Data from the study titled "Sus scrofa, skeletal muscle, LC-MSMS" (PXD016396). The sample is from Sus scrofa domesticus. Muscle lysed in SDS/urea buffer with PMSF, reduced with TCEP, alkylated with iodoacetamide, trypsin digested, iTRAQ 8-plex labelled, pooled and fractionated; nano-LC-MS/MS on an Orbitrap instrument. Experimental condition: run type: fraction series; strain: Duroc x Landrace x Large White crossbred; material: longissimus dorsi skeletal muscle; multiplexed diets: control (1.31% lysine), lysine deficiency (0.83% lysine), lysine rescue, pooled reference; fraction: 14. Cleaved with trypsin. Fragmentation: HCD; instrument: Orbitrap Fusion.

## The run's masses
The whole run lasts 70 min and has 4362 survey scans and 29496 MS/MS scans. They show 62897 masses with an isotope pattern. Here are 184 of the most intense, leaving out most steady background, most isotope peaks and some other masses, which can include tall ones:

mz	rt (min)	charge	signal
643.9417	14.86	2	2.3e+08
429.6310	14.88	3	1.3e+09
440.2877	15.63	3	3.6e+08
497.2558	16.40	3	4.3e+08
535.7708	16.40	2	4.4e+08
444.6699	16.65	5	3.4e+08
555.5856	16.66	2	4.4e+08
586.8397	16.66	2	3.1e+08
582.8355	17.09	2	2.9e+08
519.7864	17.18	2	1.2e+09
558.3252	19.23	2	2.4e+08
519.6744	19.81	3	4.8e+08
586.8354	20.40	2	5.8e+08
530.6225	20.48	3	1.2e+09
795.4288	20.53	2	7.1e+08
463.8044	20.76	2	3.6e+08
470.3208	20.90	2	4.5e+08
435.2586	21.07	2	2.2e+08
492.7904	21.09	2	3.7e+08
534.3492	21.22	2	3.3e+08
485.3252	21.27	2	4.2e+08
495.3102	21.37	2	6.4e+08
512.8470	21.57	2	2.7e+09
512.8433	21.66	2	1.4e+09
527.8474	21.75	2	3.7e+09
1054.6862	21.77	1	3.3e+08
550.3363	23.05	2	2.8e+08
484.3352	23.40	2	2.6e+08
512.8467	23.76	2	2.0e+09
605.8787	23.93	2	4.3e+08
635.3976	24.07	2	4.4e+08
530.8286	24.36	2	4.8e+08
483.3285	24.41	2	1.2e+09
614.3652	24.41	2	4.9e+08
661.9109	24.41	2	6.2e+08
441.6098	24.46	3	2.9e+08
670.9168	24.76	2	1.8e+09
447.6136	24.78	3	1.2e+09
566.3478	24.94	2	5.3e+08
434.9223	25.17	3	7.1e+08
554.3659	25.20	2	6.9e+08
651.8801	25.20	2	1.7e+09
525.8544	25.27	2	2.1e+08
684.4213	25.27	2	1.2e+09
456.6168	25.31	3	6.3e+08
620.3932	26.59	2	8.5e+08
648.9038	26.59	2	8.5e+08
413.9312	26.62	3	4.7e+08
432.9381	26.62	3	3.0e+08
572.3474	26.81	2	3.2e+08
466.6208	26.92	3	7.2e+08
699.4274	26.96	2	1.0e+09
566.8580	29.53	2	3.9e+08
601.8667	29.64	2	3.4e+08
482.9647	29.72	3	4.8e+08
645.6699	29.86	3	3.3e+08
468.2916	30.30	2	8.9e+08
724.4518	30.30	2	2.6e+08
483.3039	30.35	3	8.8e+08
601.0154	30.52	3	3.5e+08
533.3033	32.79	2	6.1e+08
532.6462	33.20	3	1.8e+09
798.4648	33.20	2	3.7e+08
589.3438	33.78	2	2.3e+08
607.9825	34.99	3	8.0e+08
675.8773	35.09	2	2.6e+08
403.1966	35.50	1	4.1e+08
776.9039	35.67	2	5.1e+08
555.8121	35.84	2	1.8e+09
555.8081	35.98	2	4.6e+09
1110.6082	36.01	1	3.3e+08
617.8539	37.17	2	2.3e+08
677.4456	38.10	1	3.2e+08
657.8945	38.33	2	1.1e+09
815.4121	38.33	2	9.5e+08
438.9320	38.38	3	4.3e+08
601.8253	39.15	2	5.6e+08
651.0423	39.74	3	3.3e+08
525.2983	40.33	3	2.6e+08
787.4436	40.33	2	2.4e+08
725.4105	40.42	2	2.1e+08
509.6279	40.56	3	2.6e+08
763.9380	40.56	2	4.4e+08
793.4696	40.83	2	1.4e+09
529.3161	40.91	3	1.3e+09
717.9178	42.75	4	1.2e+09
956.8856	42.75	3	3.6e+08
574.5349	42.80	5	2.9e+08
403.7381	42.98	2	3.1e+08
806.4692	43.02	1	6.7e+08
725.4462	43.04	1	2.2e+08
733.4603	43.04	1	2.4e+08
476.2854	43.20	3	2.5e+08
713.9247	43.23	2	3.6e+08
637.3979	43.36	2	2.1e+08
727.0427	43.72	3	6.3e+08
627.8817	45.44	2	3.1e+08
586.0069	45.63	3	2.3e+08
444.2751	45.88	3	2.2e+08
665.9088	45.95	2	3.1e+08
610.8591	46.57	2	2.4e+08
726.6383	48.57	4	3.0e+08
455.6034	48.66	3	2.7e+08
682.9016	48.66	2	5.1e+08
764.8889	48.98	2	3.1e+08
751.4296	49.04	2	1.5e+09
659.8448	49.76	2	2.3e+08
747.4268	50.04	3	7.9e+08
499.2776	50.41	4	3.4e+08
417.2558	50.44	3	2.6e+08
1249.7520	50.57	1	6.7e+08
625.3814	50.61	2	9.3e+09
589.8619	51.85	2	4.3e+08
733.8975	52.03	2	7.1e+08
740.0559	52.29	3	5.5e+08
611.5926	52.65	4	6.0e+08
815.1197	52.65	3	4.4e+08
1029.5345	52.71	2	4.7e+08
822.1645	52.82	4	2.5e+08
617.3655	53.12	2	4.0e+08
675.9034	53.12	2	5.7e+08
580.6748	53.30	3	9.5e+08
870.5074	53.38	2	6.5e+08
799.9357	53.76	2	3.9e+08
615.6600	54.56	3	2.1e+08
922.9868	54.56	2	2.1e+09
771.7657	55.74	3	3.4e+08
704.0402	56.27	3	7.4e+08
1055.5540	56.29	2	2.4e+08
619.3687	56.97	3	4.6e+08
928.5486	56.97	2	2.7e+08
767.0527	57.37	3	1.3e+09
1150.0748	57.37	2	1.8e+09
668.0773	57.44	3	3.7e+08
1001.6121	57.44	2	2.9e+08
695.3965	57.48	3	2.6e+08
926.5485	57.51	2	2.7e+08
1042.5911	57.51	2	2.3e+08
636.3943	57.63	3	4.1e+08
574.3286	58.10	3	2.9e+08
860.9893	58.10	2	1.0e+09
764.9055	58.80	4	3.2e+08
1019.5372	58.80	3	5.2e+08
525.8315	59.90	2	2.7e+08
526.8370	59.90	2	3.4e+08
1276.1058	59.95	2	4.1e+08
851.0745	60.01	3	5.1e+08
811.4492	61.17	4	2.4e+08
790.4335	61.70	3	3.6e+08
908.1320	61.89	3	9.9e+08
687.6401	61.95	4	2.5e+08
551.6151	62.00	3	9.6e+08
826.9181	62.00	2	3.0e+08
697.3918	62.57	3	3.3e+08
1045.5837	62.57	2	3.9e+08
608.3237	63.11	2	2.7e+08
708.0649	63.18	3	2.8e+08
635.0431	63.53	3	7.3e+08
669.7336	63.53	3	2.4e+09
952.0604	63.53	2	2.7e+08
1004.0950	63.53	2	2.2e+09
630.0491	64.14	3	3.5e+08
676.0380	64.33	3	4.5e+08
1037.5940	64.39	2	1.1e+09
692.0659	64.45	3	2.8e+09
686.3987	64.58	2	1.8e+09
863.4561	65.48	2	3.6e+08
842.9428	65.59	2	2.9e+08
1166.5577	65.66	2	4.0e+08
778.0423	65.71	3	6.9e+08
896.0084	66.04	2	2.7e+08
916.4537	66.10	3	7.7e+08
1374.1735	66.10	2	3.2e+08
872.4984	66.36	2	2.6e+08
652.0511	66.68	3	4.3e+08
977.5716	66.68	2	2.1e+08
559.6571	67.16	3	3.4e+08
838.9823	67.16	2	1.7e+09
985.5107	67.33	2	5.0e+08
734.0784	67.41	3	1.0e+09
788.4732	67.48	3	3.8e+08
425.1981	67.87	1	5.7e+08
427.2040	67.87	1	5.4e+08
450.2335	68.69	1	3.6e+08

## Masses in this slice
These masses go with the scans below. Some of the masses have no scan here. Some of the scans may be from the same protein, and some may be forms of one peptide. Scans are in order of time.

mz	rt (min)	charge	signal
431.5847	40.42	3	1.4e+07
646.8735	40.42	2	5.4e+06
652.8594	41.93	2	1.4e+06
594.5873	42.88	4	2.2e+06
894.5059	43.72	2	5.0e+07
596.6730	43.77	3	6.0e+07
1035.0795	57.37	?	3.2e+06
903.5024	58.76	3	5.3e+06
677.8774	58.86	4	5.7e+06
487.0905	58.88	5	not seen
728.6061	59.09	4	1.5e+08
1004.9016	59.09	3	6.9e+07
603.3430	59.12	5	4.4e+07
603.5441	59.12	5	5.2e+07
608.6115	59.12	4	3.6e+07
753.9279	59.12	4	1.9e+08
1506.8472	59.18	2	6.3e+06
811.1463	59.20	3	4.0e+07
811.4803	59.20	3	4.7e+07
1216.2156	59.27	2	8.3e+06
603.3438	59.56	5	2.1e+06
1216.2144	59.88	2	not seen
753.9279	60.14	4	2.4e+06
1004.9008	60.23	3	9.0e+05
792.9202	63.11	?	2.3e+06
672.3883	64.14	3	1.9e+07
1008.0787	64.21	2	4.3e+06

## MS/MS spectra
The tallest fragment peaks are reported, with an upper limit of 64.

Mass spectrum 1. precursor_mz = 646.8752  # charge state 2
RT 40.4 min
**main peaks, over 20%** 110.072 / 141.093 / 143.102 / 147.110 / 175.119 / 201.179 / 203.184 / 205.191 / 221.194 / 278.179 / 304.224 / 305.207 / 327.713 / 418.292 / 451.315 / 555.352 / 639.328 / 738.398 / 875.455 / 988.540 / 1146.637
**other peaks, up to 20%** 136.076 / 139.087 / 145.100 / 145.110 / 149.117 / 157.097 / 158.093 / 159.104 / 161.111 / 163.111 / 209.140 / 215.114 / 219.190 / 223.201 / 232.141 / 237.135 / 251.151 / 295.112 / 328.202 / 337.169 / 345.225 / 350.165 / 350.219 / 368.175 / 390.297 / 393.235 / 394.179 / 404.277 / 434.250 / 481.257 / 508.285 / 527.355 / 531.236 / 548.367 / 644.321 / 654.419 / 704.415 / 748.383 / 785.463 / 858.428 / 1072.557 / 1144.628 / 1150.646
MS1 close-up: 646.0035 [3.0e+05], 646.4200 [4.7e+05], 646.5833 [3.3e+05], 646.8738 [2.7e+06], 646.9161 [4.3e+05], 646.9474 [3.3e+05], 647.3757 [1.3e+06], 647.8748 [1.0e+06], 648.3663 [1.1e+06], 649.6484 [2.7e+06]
Call: [iTRAQ8plex]-LHVMYIGR (prob. 0.99)
Source protein: Titin (A0A480SN35)
Marked peaks: 175.12 y1 | 232.14 y2 | 345.23 y3 | 508.29 y4 | 639.33 y5 | 738.40 y6 | 875.46 y7 | 418.29 b1 | 555.35 b2 | 654.42 b3 | 785.46 b4 | 393.24 b4(2+) | 158.09 y1-NH3 | 215.11 y2-NH3 | 328.20 y3-NH3 | 858.43 y7-NH3 | 390.30 a1 | 527.36 a2 | 368.18 int HVM | 394.18 int VMY | 531.24 int HVMY | 110.07 immonium H | 136.08 immonium Y

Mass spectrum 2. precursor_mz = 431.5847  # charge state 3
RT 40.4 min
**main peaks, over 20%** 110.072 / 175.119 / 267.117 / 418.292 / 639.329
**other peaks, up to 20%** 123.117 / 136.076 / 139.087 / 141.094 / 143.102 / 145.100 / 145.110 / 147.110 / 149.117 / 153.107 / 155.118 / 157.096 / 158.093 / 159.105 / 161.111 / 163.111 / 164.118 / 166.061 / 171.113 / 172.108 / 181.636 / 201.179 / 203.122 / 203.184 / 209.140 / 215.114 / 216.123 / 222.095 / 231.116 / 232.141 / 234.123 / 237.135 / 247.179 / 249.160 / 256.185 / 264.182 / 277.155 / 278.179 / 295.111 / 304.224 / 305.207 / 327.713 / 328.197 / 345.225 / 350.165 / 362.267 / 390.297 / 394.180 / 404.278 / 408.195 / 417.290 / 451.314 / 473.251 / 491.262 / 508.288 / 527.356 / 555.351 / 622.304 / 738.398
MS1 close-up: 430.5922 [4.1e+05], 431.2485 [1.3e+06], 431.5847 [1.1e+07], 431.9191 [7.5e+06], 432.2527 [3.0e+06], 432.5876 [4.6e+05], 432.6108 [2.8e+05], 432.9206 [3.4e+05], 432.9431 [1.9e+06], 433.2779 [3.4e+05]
The same neutral mass as scan 1, at another charge and at about the same time. The peaks in common include that scan's b1, b2, y1, y2, y3, y4, y5 and y6.
Call: [iTRAQ8plex]-LHVMYIGR (prob. 0.99)
Source protein: Titin (A0A480SN35)
Marked peaks: 175.12 y1 | 232.14 y2 | 345.23 y3 | 508.29 y4 | 639.33 y5 | 738.40 y6 | 418.29 b1 | 555.35 b2 | 278.18 b2(2+) | 327.71 b3(2+) | 158.09 y1-NH3 | 215.11 y2-NH3 | 328.20 y3-NH3 | 491.26 y4-NH3 | 622.30 y5-NH3 | 527.36 a2 | 171.11 int IG | 203.12 int VM-CO | 209.14 int HV-CO | 231.12 int VM | 237.14 int HV | 249.16 int YI-CO | 267.12 int MY-CO | 277.16 int YI | 295.11 int MY | 394.18 int VMY | 408.20 int MYI | 110.07 immonium H | 136.08 immonium Y

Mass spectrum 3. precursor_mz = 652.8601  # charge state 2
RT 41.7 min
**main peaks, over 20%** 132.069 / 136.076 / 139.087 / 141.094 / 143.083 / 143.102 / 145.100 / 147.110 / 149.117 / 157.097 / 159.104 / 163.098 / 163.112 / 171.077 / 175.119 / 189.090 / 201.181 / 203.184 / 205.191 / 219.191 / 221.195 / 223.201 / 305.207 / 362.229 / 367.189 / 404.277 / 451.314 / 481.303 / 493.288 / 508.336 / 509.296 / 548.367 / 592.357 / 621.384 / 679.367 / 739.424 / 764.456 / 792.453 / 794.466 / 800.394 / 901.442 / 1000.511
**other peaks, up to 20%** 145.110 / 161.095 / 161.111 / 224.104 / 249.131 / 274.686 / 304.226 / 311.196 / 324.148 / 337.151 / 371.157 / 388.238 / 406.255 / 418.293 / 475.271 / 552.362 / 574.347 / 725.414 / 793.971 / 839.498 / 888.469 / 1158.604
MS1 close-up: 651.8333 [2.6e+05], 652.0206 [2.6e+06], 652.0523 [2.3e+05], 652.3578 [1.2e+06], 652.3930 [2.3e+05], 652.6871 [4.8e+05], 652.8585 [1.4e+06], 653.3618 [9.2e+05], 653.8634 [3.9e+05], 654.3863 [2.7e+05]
Call: [iTRAQ8plex]-VTGYYIER (prob. 0.90)
Source protein: Titin (A0A480SN35)
Marked peaks: 175.12 y1 | 800.39 y6 | 901.44 y7 | 404.28 b1 | 725.41 b4 | 888.47 b5 | 136.08 immonium Y

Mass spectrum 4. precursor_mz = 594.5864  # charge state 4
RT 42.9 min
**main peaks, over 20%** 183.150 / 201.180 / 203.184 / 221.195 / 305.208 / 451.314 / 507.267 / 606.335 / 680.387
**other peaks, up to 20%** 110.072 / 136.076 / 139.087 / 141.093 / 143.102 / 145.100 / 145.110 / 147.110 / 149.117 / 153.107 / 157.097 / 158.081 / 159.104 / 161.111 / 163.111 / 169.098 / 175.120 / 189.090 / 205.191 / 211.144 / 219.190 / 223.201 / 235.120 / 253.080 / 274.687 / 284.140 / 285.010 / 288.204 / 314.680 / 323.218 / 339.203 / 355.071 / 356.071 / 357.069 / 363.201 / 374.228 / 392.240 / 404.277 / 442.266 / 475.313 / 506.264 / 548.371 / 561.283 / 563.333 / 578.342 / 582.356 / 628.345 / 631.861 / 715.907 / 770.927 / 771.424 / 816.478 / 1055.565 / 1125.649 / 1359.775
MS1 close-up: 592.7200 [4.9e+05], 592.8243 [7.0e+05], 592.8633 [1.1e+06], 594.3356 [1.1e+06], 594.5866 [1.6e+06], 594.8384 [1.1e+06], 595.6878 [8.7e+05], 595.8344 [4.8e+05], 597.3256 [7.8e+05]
Call: [iTRAQ8plex]-SDVPIQAPHFK[iTRAQ8plex]EELR with an M+1 precursor (prob. 0.98)
Source protein: Titin (A0A480SN35)
Marked peaks: 175.12 y1 | 288.20 y2 | 1125.65 y6 | 563.33 y6(2+) | 631.86 y7(2+) | 1359.78 y8 | 680.39 y8(2+) | 715.91 y9(2+) | 392.24 b1 | 507.27 b2 | 606.34 b3 | 816.48 b5 | 770.93 y10-H2O(2+) | 771.42 y10-NH3(2+) | 578.34 a3 | 339.20 int PIQ | 110.07 immonium H

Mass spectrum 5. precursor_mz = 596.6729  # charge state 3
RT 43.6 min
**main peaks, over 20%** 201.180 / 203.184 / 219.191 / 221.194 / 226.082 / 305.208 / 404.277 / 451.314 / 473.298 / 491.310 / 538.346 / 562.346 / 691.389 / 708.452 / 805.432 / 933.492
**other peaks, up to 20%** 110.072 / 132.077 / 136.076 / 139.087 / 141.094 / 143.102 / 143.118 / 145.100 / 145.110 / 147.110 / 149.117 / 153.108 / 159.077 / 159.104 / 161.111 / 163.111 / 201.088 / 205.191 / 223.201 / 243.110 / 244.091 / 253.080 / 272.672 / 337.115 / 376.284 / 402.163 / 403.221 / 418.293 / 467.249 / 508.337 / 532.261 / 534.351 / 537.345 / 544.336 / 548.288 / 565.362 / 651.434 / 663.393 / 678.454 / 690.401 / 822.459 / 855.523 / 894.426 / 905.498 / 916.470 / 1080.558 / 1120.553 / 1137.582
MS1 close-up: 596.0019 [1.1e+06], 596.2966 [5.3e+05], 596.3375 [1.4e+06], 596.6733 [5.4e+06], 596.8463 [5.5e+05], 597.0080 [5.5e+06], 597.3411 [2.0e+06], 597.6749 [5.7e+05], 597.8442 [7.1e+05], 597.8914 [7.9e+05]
Call: [iTRAQ8plex]-VSAENQFGISK[iTRAQ8plex] (prob. 0.99)
Source protein: Titin (A0A480SN35)
Marked peaks: 451.31 y1 | 538.35 y2 | 651.43 y3 | 708.45 y4 | 855.52 y5 | 404.28 b1 | 491.31 b2 | 562.35 b3 | 691.39 b4 | 805.43 b5 | 933.49 b6 | 1080.56 b7 | 1137.58 b8 | 473.30 b2-H2O | 544.34 b3-H2O | 916.47 b6-NH3 | 1120.55 b8-NH3 | 376.28 a1 | 534.35 a3 | 663.39 a4 | 905.50 a6 | 159.08 int SA | 201.09 int AE | 226.08 int EN-H2O | 243.11 int NQ | 244.09 int EN | 402.16 int SAEN

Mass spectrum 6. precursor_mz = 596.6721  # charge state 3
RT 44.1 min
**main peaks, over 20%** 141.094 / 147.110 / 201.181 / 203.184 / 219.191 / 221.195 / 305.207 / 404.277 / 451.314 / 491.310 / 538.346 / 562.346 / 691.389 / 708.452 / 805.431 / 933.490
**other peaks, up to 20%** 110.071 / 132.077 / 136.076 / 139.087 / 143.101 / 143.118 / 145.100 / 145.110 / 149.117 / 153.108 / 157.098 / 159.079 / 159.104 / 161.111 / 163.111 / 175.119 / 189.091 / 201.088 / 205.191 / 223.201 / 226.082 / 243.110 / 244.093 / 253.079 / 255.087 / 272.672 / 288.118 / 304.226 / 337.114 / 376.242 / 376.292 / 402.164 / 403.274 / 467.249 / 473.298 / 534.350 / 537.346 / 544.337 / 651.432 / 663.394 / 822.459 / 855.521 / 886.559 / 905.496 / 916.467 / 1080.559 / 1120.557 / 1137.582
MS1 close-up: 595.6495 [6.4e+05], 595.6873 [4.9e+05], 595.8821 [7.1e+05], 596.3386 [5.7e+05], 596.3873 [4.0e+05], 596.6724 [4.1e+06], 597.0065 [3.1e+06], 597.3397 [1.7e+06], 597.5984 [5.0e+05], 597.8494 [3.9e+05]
Same precursor as scan 5 and at about the same time. Recurring here: that scan's b6, b7, b8, y1, y2, y3, y4 and y5.
Call: [iTRAQ8plex]-VSAENQFGISK[iTRAQ8plex] (prob. 0.99)
Source protein: Titin (A0A480SN35)
Marked peaks: 451.31 y1 | 538.35 y2 | 651.43 y3 | 708.45 y4 | 855.52 y5 | 404.28 b1 | 491.31 b2 | 562.35 b3 | 691.39 b4 | 805.43 b5 | 933.49 b6 | 1080.56 b7 | 1137.58 b8 | 473.30 b2-H2O | 544.34 b3-H2O | 916.47 b6-NH3 | 1120.56 b8-NH3 | 534.35 a3 | 663.39 a4 | 905.50 a6 | 201.09 int AE | 226.08 int EN-H2O | 243.11 int NQ | 244.09 int EN | 288.12 int SAE

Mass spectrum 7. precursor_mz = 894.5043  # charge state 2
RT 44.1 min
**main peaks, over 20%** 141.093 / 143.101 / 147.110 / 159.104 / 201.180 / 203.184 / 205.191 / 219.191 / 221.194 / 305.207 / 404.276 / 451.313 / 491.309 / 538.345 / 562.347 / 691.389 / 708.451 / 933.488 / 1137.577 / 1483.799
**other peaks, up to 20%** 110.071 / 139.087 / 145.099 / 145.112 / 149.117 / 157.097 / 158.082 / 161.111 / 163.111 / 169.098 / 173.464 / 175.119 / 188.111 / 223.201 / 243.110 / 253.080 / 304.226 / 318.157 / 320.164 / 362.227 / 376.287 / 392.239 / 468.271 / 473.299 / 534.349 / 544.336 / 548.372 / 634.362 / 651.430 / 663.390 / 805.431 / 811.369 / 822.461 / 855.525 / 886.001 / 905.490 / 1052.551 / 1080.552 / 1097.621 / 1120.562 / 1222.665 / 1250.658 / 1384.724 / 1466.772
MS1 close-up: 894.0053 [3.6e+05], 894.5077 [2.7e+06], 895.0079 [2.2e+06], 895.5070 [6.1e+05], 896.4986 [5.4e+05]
Same neutral mass as scan 6, in a different charge state and at about the same time. The peaks in common include scan 6's b6, b7, b8, y1, y2, y3, y4 and y5.
Call: [iTRAQ8plex]-VSAENQFGISK[iTRAQ8plex] (prob. 0.99)
Source protein: Titin (A0A480SN35)
Marked peaks: 451.31 y1 | 538.35 y2 | 651.43 y3 | 708.45 y4 | 855.53 y5 | 1097.62 y7 | 1384.72 y10 | 404.28 b1 | 491.31 b2 | 562.35 b3 | 691.39 b4 | 805.43 b5 | 933.49 b6 | 1080.55 b7 | 1137.58 b8 | 1250.66 b9 | 473.30 b2-H2O | 544.34 b3-H2O | 1120.56 b8-NH3 | 376.29 a1 | 534.35 a3 | 663.39 a4 | 905.49 a6 | 1222.67 a9 | 886.00 p-NH3(2+) | 243.11 int NQ

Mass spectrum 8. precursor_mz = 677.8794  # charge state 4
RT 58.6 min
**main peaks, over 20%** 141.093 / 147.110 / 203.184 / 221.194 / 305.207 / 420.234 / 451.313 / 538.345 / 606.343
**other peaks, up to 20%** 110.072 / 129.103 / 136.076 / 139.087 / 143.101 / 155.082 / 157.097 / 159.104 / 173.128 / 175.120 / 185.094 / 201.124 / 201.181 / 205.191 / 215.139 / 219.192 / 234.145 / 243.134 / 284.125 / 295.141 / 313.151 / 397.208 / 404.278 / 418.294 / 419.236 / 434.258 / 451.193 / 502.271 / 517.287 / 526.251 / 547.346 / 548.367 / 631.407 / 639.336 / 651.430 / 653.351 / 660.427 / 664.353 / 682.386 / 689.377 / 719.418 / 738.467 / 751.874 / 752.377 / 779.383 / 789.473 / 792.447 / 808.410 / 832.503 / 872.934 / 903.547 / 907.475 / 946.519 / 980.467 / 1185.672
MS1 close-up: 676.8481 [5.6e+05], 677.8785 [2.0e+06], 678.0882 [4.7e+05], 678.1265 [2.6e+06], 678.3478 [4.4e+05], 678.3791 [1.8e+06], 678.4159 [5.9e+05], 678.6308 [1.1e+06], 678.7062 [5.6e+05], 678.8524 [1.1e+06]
Call: DPFDK[iTRAQ8plex]PSQPGELEILSISK[iTRAQ8plex] (prob. 0.90)
Source protein: Titin (A0A480SN35)
Marked peaks: 451.31 y1 | 538.35 y2 | 651.43 y3 | 738.47 y4 | 547.35 y7(2+) | 907.48 b5 | 751.87 b11(2+) | 808.41 b12(2+) | 872.93 b13(2+) | 185.09 a2 | 752.38 b11(2+) 13C

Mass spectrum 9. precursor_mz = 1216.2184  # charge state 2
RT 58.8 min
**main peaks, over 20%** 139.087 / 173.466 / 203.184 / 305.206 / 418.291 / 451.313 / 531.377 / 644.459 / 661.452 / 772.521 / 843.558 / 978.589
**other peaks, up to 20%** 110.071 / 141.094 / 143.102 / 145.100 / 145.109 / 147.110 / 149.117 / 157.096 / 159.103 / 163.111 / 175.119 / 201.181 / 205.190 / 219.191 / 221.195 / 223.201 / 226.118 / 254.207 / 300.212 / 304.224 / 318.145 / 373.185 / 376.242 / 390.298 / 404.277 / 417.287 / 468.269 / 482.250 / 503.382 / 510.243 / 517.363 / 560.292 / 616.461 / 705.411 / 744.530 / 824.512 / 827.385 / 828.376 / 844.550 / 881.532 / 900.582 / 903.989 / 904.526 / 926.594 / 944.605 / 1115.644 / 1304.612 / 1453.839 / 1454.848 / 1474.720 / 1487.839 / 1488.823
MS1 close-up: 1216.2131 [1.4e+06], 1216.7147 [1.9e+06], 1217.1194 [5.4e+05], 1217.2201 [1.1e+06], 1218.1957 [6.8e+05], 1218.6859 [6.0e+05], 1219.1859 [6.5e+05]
Call: [iTRAQ8plex]-LLLQATPQFHPGYPLK[iTRAQ8plex] (prob. 0.99)
Source protein: Titin (A0A480SN35)
Marked peaks: 451.31 y1 | 661.45 y3 | 824.51 y4 | 881.53 y5 | 978.59 y6 | 1115.64 y7 | 1487.84 y10 | 418.29 b1 | 531.38 b2 | 644.46 b3 | 772.52 b4 | 843.56 b5 | 944.61 b6 | 1453.84 b10 | 926.59 b6-H2O | 390.30 a1 | 503.38 a2 | 616.46 a3 | 226.12 int PQ | 318.15 int PGY | 373.19 int PQF | 510.24 int PQFH | 110.07 immonium H | 1454.85 b10 13C

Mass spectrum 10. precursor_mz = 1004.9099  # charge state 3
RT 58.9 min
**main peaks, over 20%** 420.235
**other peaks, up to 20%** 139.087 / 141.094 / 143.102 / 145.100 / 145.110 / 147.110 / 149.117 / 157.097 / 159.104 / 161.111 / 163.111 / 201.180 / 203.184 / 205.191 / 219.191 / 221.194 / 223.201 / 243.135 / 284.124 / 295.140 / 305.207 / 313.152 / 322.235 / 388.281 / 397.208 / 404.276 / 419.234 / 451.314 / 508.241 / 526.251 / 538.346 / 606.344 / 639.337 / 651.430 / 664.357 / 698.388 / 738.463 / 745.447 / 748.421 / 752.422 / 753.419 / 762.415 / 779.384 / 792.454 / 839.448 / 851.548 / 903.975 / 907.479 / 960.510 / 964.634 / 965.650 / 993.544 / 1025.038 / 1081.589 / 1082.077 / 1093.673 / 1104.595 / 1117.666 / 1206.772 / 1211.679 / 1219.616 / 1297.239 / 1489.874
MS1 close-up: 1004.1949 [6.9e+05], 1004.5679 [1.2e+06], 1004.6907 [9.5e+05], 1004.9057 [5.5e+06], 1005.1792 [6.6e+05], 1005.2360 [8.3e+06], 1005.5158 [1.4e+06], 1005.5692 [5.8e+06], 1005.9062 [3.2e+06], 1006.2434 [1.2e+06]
Against scan 8, the neutral mass is about 304.22 Da heavier. Recurring here: that scan's y1, y2, y3 and y4. Moved by the same mass, divided by the ion's charge: scan 8's b5 to 1211.68, b11(2+) to 903.98, b12(2+) to 960.51, b13(2+) to 1025.04.
Call: [iTRAQ8plex]-DPFDK[iTRAQ8plex]PSQPGELEILSISK[iTRAQ8plex] (prob. 0.90)
Source protein: Titin (A0A480SN35)
Marked peaks: 451.31 y1 | 538.35 y2 | 651.43 y3 | 738.46 y4 | 851.55 y5 | 964.63 y6 | 1093.67 y7 | 1206.77 y8 | 1489.87 y11 | 745.45 y11(2+) | 1117.67 y15(2+) | 1297.24 y18(2+) | 420.24 b1 | 664.36 b3 | 779.38 b4 | 1211.68 b5 | 606.34 b5(2+) | 698.39 b7(2+) | 762.42 b8(2+) | 839.45 b10(2+) | 903.98 b11(2+) | 960.51 b12(2+) | 1025.04 b13(2+) | 1081.59 b14(2+) | 753.42 b8-H2O(2+) | 243.14 int EL | 284.12 int PGE | 295.14 int PSQ-H2O | 313.15 int PSQ | 397.21 int PGEL | 526.25 int PGELE | 639.34 int PGELEI | 792.45 int PFDK[iTRAQ8plex]

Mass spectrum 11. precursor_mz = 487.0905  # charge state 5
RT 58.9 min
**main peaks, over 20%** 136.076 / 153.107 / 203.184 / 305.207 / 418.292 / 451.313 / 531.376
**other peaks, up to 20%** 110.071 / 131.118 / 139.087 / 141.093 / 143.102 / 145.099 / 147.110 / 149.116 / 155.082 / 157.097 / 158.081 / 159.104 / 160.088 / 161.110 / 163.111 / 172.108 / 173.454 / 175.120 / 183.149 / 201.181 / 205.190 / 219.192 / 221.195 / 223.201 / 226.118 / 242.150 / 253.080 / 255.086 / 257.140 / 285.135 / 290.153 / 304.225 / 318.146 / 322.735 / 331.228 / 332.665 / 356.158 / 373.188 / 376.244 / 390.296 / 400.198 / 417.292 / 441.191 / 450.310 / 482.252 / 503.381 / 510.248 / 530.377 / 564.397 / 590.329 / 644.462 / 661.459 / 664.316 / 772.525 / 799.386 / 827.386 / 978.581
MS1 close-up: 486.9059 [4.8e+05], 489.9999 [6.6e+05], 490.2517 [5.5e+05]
Same neutral mass as scan 9, at another charge and at about the same time. The peaks in common include scan 9's b1, b2, b3, b4, y1, y3 and y6.
Call: [iTRAQ8plex]-LLLQATPQFHPGYPLK[iTRAQ8plex] (prob. 0.99)
Source protein: Titin (A0A480SN35)
Marked peaks: 451.31 y1 | 564.40 y2 | 661.46 y3 | 331.23 y3(2+) | 978.58 y6 | 418.29 b1 | 531.38 b2 | 644.46 b3 | 772.53 b4 | 390.30 a1 | 503.38 a2 | 155.08 int PG | 226.12 int PQ | 242.15 int LQ | 664.32 int PQFHPG | 110.07 immonium H | 136.08 immonium Y | 305.21 whole tag

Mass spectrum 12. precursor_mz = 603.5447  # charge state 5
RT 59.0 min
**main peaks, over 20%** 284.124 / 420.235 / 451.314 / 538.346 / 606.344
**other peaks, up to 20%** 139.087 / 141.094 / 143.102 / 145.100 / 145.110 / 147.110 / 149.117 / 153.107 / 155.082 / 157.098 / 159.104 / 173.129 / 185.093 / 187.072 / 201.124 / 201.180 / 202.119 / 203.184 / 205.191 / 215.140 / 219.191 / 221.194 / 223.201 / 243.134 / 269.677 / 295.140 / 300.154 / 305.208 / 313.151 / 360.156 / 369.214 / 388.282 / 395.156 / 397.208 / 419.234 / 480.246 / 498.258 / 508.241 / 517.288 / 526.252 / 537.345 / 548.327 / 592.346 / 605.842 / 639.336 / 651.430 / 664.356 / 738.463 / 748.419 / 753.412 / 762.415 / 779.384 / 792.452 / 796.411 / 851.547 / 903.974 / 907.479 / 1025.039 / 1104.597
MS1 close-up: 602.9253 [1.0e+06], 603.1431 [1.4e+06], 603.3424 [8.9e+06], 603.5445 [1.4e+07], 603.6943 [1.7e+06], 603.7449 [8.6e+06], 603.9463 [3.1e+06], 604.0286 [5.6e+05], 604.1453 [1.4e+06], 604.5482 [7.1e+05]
Call: [iTRAQ8plex]-DPFDK[iTRAQ8plex]PSQPGELEILSISK[iTRAQ8plex] with an M+1 precursor (prob. 0.99)
Source protein: Titin (A0A480SN35)
Marked peaks: 451.31 y1 | 538.35 y2 | 269.68 y2(2+) | 651.43 y3 | 738.46 y4 | 851.55 y5 | 420.24 b1 | 517.29 b2 | 664.36 b3 | 779.38 b4 | 606.34 b5(2+) | 762.42 b8(2+) | 903.97 b11(2+) | 1025.04 b13(2+) | 753.41 b8-H2O(2+) | 155.08 int PG | 157.10 int PS-CO | 173.13 int LS-CO | 185.09 int PS | 187.07 int GE | 201.12 int LS | 215.14 int EL-CO | 243.13 int EL | 284.12 int PGE | 295.14 int PSQ-H2O | 300.15 int GEL | 313.15 int PSQ | 360.16 int PFD | 397.21 int PGEL | 526.25 int PGELE | 548.33 int DK[iTRAQ8plex] | 792.45 int PFDK[iTRAQ8plex]

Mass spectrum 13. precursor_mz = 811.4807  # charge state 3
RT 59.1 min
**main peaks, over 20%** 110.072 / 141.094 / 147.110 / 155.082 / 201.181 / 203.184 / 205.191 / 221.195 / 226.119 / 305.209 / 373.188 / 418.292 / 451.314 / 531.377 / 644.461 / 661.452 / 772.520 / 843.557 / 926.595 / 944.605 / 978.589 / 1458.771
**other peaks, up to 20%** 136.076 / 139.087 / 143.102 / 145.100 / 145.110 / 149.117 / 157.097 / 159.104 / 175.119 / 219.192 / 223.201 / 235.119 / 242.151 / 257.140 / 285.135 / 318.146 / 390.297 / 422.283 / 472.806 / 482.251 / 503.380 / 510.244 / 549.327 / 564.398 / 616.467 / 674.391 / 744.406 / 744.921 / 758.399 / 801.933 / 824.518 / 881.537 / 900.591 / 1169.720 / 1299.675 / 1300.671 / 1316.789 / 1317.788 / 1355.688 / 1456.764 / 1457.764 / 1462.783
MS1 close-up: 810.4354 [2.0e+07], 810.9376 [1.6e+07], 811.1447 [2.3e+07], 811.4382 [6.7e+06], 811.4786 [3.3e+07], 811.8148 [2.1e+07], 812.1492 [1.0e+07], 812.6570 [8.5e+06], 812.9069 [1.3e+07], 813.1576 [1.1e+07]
Call: [iTRAQ8plex]-LLLQATPQFHPGYPLK[iTRAQ8plex] with an M+1 precursor (prob. 0.99)
Source protein: Titin (A0A480SN35)
Marked peaks: 451.31 y1 | 564.40 y2 | 661.45 y3 | 824.52 y4 | 881.54 y5 | 978.59 y6 | 744.41 y10(2+) | 418.29 b1 | 531.38 b2 | 644.46 b3 | 772.52 b4 | 843.56 b5 | 944.61 b6 | 1169.72 b8 | 1316.79 b9 | 926.60 b6-H2O | 390.30 a1 | 503.38 a2 | 616.47 a3 | 155.08 int PG | 226.12 int PQ | 235.12 int HP | 242.15 int LQ | 257.14 int FH-CO | 285.14 int FH | 318.15 int PGY | 373.19 int PQF | 510.24 int PQFH | 110.07 immonium H | 136.08 immonium Y | 305.21 whole tag | 1317.79 b9 13C

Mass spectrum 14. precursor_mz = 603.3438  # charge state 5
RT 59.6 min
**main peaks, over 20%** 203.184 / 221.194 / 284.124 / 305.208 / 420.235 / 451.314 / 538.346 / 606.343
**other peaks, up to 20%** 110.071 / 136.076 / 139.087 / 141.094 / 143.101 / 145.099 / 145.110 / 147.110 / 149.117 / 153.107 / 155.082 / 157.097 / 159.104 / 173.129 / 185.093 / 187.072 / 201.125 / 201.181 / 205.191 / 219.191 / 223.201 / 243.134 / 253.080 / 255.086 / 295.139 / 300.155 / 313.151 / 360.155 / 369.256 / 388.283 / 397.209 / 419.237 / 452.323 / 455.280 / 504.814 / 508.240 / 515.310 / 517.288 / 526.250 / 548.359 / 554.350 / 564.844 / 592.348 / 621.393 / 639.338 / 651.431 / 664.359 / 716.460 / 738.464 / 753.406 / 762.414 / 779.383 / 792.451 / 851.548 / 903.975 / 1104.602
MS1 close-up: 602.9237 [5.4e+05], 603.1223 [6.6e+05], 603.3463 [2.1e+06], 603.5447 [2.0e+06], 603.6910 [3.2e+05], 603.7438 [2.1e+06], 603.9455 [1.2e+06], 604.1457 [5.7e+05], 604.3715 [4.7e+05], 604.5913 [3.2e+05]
Same neutral mass as scan 10, in a different charge state. Shared peaks include that scan's b5(2+), b8(2+), b11(2+), y1, y2, y3, y4 and y5.
Call: [iTRAQ8plex]-DPFDK[iTRAQ8plex]PSQPGELEILSISK[iTRAQ8plex] (prob. 0.99)
Source protein: Titin (A0A480SN35)
Marked peaks: 451.31 y1 | 538.35 y2 | 651.43 y3 | 738.46 y4 | 851.55 y5 | 420.24 b1 | 517.29 b2 | 664.36 b3 | 779.38 b4 | 606.34 b5(2+) | 762.41 b8(2+) | 903.98 b11(2+) | 753.41 b8-H2O(2+) | 284.12 int PGE | 295.14 int PSQ-H2O | 300.16 int GEL | 313.15 int PSQ | 360.16 int PFD | 397.21 int PGEL | 526.25 int PGELE | 792.45 int PFDK[iTRAQ8plex]

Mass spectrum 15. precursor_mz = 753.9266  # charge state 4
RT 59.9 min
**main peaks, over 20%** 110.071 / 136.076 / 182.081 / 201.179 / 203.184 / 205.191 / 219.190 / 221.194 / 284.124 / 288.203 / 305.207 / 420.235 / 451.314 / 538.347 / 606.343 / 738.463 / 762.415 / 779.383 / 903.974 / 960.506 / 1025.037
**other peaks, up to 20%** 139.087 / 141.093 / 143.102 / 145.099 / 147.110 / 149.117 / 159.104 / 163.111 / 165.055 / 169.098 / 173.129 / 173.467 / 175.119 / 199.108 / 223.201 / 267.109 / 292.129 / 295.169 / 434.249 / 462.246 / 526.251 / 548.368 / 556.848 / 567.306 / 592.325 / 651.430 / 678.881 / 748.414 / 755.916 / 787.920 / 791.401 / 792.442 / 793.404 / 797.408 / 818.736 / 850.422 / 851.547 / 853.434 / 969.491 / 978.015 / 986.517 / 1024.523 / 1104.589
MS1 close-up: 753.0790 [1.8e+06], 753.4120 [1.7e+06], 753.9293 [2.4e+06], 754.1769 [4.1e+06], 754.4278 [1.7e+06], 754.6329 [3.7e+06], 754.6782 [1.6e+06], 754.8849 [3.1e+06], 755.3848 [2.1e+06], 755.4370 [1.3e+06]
Same neutral mass as scan 14, at another charge and at about the same time. The peaks in common include scan 14's b5(2+), b8(2+), b11(2+), y1, y2, y3, y4 and y5.
Call: [iTRAQ8plex]-DPFDK[iTRAQ8plex]PSQPGELEILSISK[iTRAQ8plex] (prob. 0.99)
Source protein: Titin (A0A480SN35)
Marked peaks: 451.31 y1 | 538.35 y2 | 651.43 y3 | 738.46 y4 | 851.55 y5 | 420.24 b1 | 779.38 b4 | 606.34 b5(2+) | 762.42 b8(2+) | 903.97 b11(2+) | 960.51 b12(2+) | 1025.04 b13(2+) | 284.12 int PGE | 526.25 int PGELE

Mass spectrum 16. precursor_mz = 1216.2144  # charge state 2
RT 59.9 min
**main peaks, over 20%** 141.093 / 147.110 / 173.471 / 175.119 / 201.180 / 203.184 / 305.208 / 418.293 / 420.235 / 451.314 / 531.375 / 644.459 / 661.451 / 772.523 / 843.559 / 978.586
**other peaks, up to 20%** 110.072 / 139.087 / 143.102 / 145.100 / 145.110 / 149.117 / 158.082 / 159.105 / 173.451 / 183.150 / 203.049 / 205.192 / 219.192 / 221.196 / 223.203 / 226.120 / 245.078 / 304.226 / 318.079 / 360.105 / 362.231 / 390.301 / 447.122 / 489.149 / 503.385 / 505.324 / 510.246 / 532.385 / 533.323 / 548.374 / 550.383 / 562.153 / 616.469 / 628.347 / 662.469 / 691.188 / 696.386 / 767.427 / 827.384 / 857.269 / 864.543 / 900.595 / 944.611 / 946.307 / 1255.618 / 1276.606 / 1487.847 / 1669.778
Same neutral mass as scan 11, in a different charge state. Shared peaks include scan 11's b1, b2, b3, b4, y1, y3 and y6.
Call: [iTRAQ8plex]-LLLQATPQFHPGYPLK[iTRAQ8plex] (prob. 0.99)
Source protein: Titin (A0A480SN35)
Marked peaks: 451.31 y1 | 661.45 y3 | 978.59 y6 | 1487.85 y10 | 418.29 b1 | 531.38 b2 | 644.46 b3 | 772.52 b4 | 843.56 b5 | 944.61 b6 | 767.43 b11-NH3(2+) | 390.30 a1 | 503.39 a2 | 616.47 a3 | 510.25 int PQFH | 110.07 immonium H

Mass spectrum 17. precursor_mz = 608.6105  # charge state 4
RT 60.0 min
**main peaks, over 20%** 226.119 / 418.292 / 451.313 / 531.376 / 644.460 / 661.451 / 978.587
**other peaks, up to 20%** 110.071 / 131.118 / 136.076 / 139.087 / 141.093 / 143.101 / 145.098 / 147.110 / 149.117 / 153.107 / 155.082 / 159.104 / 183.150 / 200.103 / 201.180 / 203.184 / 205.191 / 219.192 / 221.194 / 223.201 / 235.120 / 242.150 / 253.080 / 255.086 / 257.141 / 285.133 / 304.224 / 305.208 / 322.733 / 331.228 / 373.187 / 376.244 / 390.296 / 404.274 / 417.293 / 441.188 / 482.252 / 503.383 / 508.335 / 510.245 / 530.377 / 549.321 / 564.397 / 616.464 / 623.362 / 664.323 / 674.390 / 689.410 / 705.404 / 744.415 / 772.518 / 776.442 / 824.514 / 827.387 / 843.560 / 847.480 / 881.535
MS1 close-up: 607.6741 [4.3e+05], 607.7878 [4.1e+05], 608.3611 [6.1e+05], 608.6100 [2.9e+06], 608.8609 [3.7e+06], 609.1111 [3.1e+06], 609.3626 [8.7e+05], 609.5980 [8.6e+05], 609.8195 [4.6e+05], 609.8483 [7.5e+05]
The same neutral mass as scan 16, in a different charge state and at about the same time. Shared peaks include scan 16's b1, b2, b3, b4, b5, y1, y3 and y6.
Call: [iTRAQ8plex]-LLLQATPQFHPGYPLK[iTRAQ8plex] (prob. 0.99)
Source protein: Titin (A0A480SN35)
Marked peaks: 451.31 y1 | 564.40 y2 | 661.45 y3 | 331.23 y3(2+) | 824.51 y4 | 881.54 y5 | 978.59 y6 | 744.42 y10(2+) | 418.29 b1 | 531.38 b2 | 644.46 b3 | 772.52 b4 | 843.56 b5 | 390.30 a1 | 503.38 a2 | 616.46 a3 | 155.08 int PG | 200.10 int QA | 226.12 int PQ | 242.15 int LQ | 285.13 int FH | 373.19 int PQF | 510.25 int PQFH | 110.07 immonium H | 136.08 immonium Y

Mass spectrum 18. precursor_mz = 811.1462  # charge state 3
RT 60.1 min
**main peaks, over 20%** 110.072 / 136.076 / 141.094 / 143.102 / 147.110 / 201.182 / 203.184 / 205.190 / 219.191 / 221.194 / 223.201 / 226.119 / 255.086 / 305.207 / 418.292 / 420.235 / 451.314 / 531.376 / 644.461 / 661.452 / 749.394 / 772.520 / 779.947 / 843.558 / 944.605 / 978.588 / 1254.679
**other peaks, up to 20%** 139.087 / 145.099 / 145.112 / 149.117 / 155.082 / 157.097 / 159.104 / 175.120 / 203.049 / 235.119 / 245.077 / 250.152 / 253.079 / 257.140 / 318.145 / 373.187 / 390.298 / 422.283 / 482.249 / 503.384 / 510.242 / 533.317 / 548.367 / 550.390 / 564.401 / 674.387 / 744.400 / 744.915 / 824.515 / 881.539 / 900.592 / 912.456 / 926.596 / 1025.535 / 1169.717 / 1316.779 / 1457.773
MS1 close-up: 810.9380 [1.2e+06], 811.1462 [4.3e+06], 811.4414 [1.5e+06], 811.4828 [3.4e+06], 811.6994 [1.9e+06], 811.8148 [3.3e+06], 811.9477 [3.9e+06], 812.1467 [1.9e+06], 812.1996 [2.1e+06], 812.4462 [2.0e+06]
The same neutral mass as scan 11, at another charge. Recurring here: that scan's b1, b2, b3, b4, y1, y2, y3 and y6.
Call: [iTRAQ8plex]-LLLQATPQFHPGYPLK[iTRAQ8plex] (prob. 0.99)
Source protein: Titin (A0A480SN35)
Marked peaks: 451.31 y1 | 564.40 y2 | 661.45 y3 | 824.52 y4 | 881.54 y5 | 978.59 y6 | 418.29 b1 | 531.38 b2 | 644.46 b3 | 772.52 b4 | 843.56 b5 | 944.61 b6 | 1169.72 b8 | 1316.78 b9 | 926.60 b6-H2O | 390.30 a1 | 503.38 a2 | 155.08 int PG | 226.12 int PQ | 235.12 int HP | 318.15 int PGY | 373.19 int PQF | 510.24 int PQFH | 110.07 immonium H | 136.08 immonium Y

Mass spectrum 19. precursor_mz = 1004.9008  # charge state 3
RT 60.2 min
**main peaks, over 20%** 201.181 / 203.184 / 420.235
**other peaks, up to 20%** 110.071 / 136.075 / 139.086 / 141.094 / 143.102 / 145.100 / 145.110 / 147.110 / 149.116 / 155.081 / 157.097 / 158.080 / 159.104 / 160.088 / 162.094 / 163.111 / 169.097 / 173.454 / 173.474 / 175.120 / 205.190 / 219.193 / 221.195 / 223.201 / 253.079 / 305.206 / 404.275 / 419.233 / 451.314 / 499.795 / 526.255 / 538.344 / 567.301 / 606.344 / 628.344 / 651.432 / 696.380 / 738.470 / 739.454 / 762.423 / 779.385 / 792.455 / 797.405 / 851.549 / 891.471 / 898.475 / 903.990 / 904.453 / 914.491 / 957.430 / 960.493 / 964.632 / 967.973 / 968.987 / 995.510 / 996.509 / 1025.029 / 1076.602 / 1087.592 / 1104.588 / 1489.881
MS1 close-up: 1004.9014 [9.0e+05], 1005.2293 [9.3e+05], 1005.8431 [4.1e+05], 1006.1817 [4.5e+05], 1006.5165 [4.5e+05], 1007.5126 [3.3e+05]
Same neutral mass as scan 14, at another charge. Recurring here: that scan's b5(2+), b8(2+), b11(2+), y1, y2, y3, y4 and y5.
Call: [iTRAQ8plex]-DPFDK[iTRAQ8plex]PSQPGELEILSISK[iTRAQ8plex] (prob. 0.99)
Source protein: Titin (A0A480SN35)
Marked peaks: 451.31 y1 | 538.34 y2 | 651.43 y3 | 738.47 y4 | 851.55 y5 | 964.63 y6 | 1489.88 y11 | 420.24 b1 | 779.39 b4 | 606.34 b5(2+) | 762.42 b8(2+) | 903.99 b11(2+) | 1025.03 b13(2+) | 792.46 int PFDK[iTRAQ8plex]

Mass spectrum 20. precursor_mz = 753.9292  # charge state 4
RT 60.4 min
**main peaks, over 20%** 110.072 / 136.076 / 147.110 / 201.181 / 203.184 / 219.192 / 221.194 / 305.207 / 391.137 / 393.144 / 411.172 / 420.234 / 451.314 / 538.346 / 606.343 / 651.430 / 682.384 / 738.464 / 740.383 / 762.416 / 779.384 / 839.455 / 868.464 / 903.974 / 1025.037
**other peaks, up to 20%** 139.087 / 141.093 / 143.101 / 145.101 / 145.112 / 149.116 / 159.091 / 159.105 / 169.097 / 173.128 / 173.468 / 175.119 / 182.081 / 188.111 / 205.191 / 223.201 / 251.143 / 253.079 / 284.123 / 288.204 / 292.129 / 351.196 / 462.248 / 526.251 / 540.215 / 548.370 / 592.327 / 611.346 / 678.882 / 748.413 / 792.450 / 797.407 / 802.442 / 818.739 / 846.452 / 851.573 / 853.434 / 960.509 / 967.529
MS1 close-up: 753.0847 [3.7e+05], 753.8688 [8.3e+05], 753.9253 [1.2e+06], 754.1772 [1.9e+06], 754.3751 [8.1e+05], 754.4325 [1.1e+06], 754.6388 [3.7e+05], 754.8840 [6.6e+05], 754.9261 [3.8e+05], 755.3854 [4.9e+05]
Same neutral mass as scan 14, at another charge. Recurring here: that scan's b4, b5(2+), b8(2+), b11(2+), y1, y2, y3 and y4.
Call: [iTRAQ8plex]-DPFDK[iTRAQ8plex]PSQPGELEILSISK[iTRAQ8plex] (prob. 0.99)
Source protein: Titin (A0A480SN35)
Marked peaks: 451.31 y1 | 538.35 y2 | 651.43 y3 | 738.46 y4 | 420.23 b1 | 779.38 b4 | 606.34 b5(2+) | 762.42 b8(2+) | 839.46 b10(2+) | 903.97 b11(2+) | 960.51 b12(2+) | 1025.04 b13(2+) | 284.12 int PGE | 526.25 int PGELE | 792.45 int PFDK[iTRAQ8plex]

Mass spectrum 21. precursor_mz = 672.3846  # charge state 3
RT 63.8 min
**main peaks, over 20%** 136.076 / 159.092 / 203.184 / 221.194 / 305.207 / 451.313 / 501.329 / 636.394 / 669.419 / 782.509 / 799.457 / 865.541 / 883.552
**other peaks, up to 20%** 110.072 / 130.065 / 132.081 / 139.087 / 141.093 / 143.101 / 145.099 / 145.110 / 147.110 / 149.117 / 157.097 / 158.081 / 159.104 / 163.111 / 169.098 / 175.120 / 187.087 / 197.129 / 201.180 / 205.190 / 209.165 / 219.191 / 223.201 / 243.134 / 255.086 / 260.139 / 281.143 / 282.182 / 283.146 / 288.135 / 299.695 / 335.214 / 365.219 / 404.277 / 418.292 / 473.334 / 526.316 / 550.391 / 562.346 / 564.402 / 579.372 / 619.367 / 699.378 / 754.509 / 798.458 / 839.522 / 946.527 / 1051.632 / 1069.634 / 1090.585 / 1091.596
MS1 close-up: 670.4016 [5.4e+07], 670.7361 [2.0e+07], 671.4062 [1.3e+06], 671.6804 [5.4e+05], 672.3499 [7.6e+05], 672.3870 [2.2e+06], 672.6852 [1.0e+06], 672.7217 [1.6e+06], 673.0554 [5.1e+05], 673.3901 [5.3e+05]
Call: [iTRAQ8plex]-PVPAITWFYGQK[iTRAQ8plex] (prob. 0.99)
Source protein: Titin (A0A480SN35)
Marked peaks: 451.31 y1 | 579.37 y2 | 636.39 y3 | 799.46 y4 | 946.53 y5 | 501.33 b2 | 669.42 b4 | 782.51 b5 | 883.55 b6 | 1069.63 b7 | 562.35 y2-NH3 | 619.37 y3-NH3 | 865.54 b6-H2O | 1051.63 b7-H2O | 473.33 a2 | 754.51 a5 | 169.10 int PA | 197.13 int VP | 260.14 int TW-CO | 282.18 int PAI | 288.14 int TW | 136.08 immonium Y | 159.09 immonium W

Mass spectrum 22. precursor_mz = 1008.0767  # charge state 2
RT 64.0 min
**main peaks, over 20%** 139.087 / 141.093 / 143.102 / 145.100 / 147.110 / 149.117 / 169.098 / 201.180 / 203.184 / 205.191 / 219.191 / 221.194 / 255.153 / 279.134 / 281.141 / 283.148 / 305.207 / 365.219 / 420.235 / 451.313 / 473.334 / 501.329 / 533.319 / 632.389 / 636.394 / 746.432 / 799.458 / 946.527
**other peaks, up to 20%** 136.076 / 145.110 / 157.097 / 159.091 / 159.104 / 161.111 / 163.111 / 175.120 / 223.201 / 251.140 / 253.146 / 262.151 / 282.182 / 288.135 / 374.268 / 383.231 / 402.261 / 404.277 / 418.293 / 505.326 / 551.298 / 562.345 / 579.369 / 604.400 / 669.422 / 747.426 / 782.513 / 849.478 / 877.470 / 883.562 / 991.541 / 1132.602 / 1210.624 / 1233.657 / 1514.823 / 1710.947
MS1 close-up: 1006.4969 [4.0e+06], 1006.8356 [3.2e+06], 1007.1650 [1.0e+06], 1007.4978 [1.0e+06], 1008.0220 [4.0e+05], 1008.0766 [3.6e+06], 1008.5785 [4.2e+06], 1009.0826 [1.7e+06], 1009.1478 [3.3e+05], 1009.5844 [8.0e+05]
The same neutral mass as scan 21, at another charge and at about the same time. Shared peaks include scan 21's b4, b5, b6, y1, y2, y3, y4 and y5.
Call: [iTRAQ8plex]-PVPAITWFYGQK[iTRAQ8plex] (prob. 0.99)
Source protein: Titin (A0A480SN35)
Marked peaks: 451.31 y1 | 579.37 y2 | 636.39 y3 | 799.46 y4 | 946.53 y5 | 1132.60 y6 | 1233.66 y7 | 1514.82 y10 | 402.26 b1 | 501.33 b2 | 669.42 b4 | 782.51 b5 | 883.56 b6 | 562.35 y2-NH3 | 374.27 a1 | 473.33 a2 | 282.18 int PAI | 136.08 immonium Y | 159.09 immonium W

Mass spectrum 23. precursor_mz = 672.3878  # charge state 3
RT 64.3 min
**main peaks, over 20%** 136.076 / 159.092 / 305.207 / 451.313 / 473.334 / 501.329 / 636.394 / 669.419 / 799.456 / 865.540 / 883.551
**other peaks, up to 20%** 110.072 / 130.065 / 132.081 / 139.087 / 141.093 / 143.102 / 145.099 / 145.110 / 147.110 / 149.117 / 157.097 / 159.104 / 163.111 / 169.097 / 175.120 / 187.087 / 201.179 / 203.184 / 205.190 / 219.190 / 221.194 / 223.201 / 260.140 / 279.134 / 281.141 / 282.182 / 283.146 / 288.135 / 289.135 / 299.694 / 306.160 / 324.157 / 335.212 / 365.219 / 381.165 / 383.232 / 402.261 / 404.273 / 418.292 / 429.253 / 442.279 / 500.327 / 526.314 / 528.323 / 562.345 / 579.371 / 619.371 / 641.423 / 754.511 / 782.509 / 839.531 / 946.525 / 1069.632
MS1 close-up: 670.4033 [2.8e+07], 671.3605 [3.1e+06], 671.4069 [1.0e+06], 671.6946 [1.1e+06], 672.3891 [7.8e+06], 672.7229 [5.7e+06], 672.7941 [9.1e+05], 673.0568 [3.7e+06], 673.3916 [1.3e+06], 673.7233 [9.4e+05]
Same neutral mass as scan 22, at another charge and at about the same time. The peaks in common include scan 22's b4, b5, b6, y1, y2, y3, y4 and y5.
Call: [iTRAQ8plex]-PVPAITWFYGQK[iTRAQ8plex] (prob. 0.99)
Source protein: Titin (A0A480SN35)
Marked peaks: 451.31 y1 | 579.37 y2 | 636.39 y3 | 799.46 y4 | 946.53 y5 | 402.26 b1 | 501.33 b2 | 669.42 b4 | 782.51 b5 | 883.55 b6 | 1069.63 b7 | 562.35 y2-NH3 | 619.37 y3-NH3 | 865.54 b6-H2O | 473.33 a2 | 641.42 a4 | 754.51 a5 | 169.10 int PA | 282.18 int PAI | 136.08 immonium Y | 159.09 immonium W

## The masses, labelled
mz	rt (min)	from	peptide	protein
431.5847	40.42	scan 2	[iTRAQ8plex]-LHVMYIGR	Titin (A0A480SN35)
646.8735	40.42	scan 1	[iTRAQ8plex]-LHVMYIGR	Titin (A0A480SN35)
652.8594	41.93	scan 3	[iTRAQ8plex]-VTGYYIER	Titin (A0A480SN35)
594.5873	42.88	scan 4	[iTRAQ8plex]-SDVPIQAPHFK[iTRAQ8plex]EELR with an M+1 precursor	Titin (A0A480SN35)
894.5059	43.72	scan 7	[iTRAQ8plex]-VSAENQFGISK[iTRAQ8plex]	Titin (A0A480SN35)
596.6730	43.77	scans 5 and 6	[iTRAQ8plex]-VSAENQFGISK[iTRAQ8plex]	Titin (A0A480SN35)
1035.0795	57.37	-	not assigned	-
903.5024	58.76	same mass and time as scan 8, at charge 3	DPFDK[iTRAQ8plex]PSQPGELEILSISK[iTRAQ8plex]	Titin (A0A480SN35)
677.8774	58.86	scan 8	DPFDK[iTRAQ8plex]PSQPGELEILSISK[iTRAQ8plex]	Titin (A0A480SN35)
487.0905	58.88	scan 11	[iTRAQ8plex]-LLLQATPQFHPGYPLK[iTRAQ8plex]	Titin (A0A480SN35)
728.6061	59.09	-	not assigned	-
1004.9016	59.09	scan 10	[iTRAQ8plex]-DPFDK[iTRAQ8plex]PSQPGELEILSISK[iTRAQ8plex]	Titin (A0A480SN35)
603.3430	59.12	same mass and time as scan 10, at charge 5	[iTRAQ8plex]-DPFDK[iTRAQ8plex]PSQPGELEILSISK[iTRAQ8plex]	Titin (A0A480SN35)
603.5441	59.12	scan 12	[iTRAQ8plex]-DPFDK[iTRAQ8plex]PSQPGELEILSISK[iTRAQ8plex] with an M+1 precursor	Titin (A0A480SN35)
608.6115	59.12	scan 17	[iTRAQ8plex]-LLLQATPQFHPGYPLK[iTRAQ8plex]	Titin (A0A480SN35)
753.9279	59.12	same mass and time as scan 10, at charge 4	[iTRAQ8plex]-DPFDK[iTRAQ8plex]PSQPGELEILSISK[iTRAQ8plex]	Titin (A0A480SN35)
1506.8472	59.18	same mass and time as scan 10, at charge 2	[iTRAQ8plex]-DPFDK[iTRAQ8plex]PSQPGELEILSISK[iTRAQ8plex]	Titin (A0A480SN35)
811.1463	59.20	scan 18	[iTRAQ8plex]-LLLQATPQFHPGYPLK[iTRAQ8plex]	Titin (A0A480SN35)
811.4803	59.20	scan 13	[iTRAQ8plex]-LLLQATPQFHPGYPLK[iTRAQ8plex] with an M+1 precursor	Titin (A0A480SN35)
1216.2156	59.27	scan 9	[iTRAQ8plex]-LLLQATPQFHPGYPLK[iTRAQ8plex]	Titin (A0A480SN35)
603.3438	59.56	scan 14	[iTRAQ8plex]-DPFDK[iTRAQ8plex]PSQPGELEILSISK[iTRAQ8plex]	Titin (A0A480SN35)
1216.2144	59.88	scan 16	[iTRAQ8plex]-LLLQATPQFHPGYPLK[iTRAQ8plex]	Titin (A0A480SN35)
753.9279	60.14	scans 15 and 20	[iTRAQ8plex]-DPFDK[iTRAQ8plex]PSQPGELEILSISK[iTRAQ8plex]	Titin (A0A480SN35)
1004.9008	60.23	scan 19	[iTRAQ8plex]-DPFDK[iTRAQ8plex]PSQPGELEILSISK[iTRAQ8plex]	Titin (A0A480SN35)
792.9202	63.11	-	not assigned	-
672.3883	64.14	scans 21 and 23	[iTRAQ8plex]-PVPAITWFYGQK[iTRAQ8plex]	Titin (A0A480SN35)
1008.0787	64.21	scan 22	[iTRAQ8plex]-PVPAITWFYGQK[iTRAQ8plex]	Titin (A0A480SN35)

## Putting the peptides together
- Scans 1, 2, 3, 4, 5, 6, 7, 8, 9, 10, 11, 12, 13, 14, 15, 16, 17, 18, 19, 20, 21, 22 and 23: 7 peptides of Titin (A0A480SN35). These scans cover residues 25077-25087, 25136-25143, 25201-25219, 25395-25410, 25423-25442 and 25696-25710 of its 28113 residues.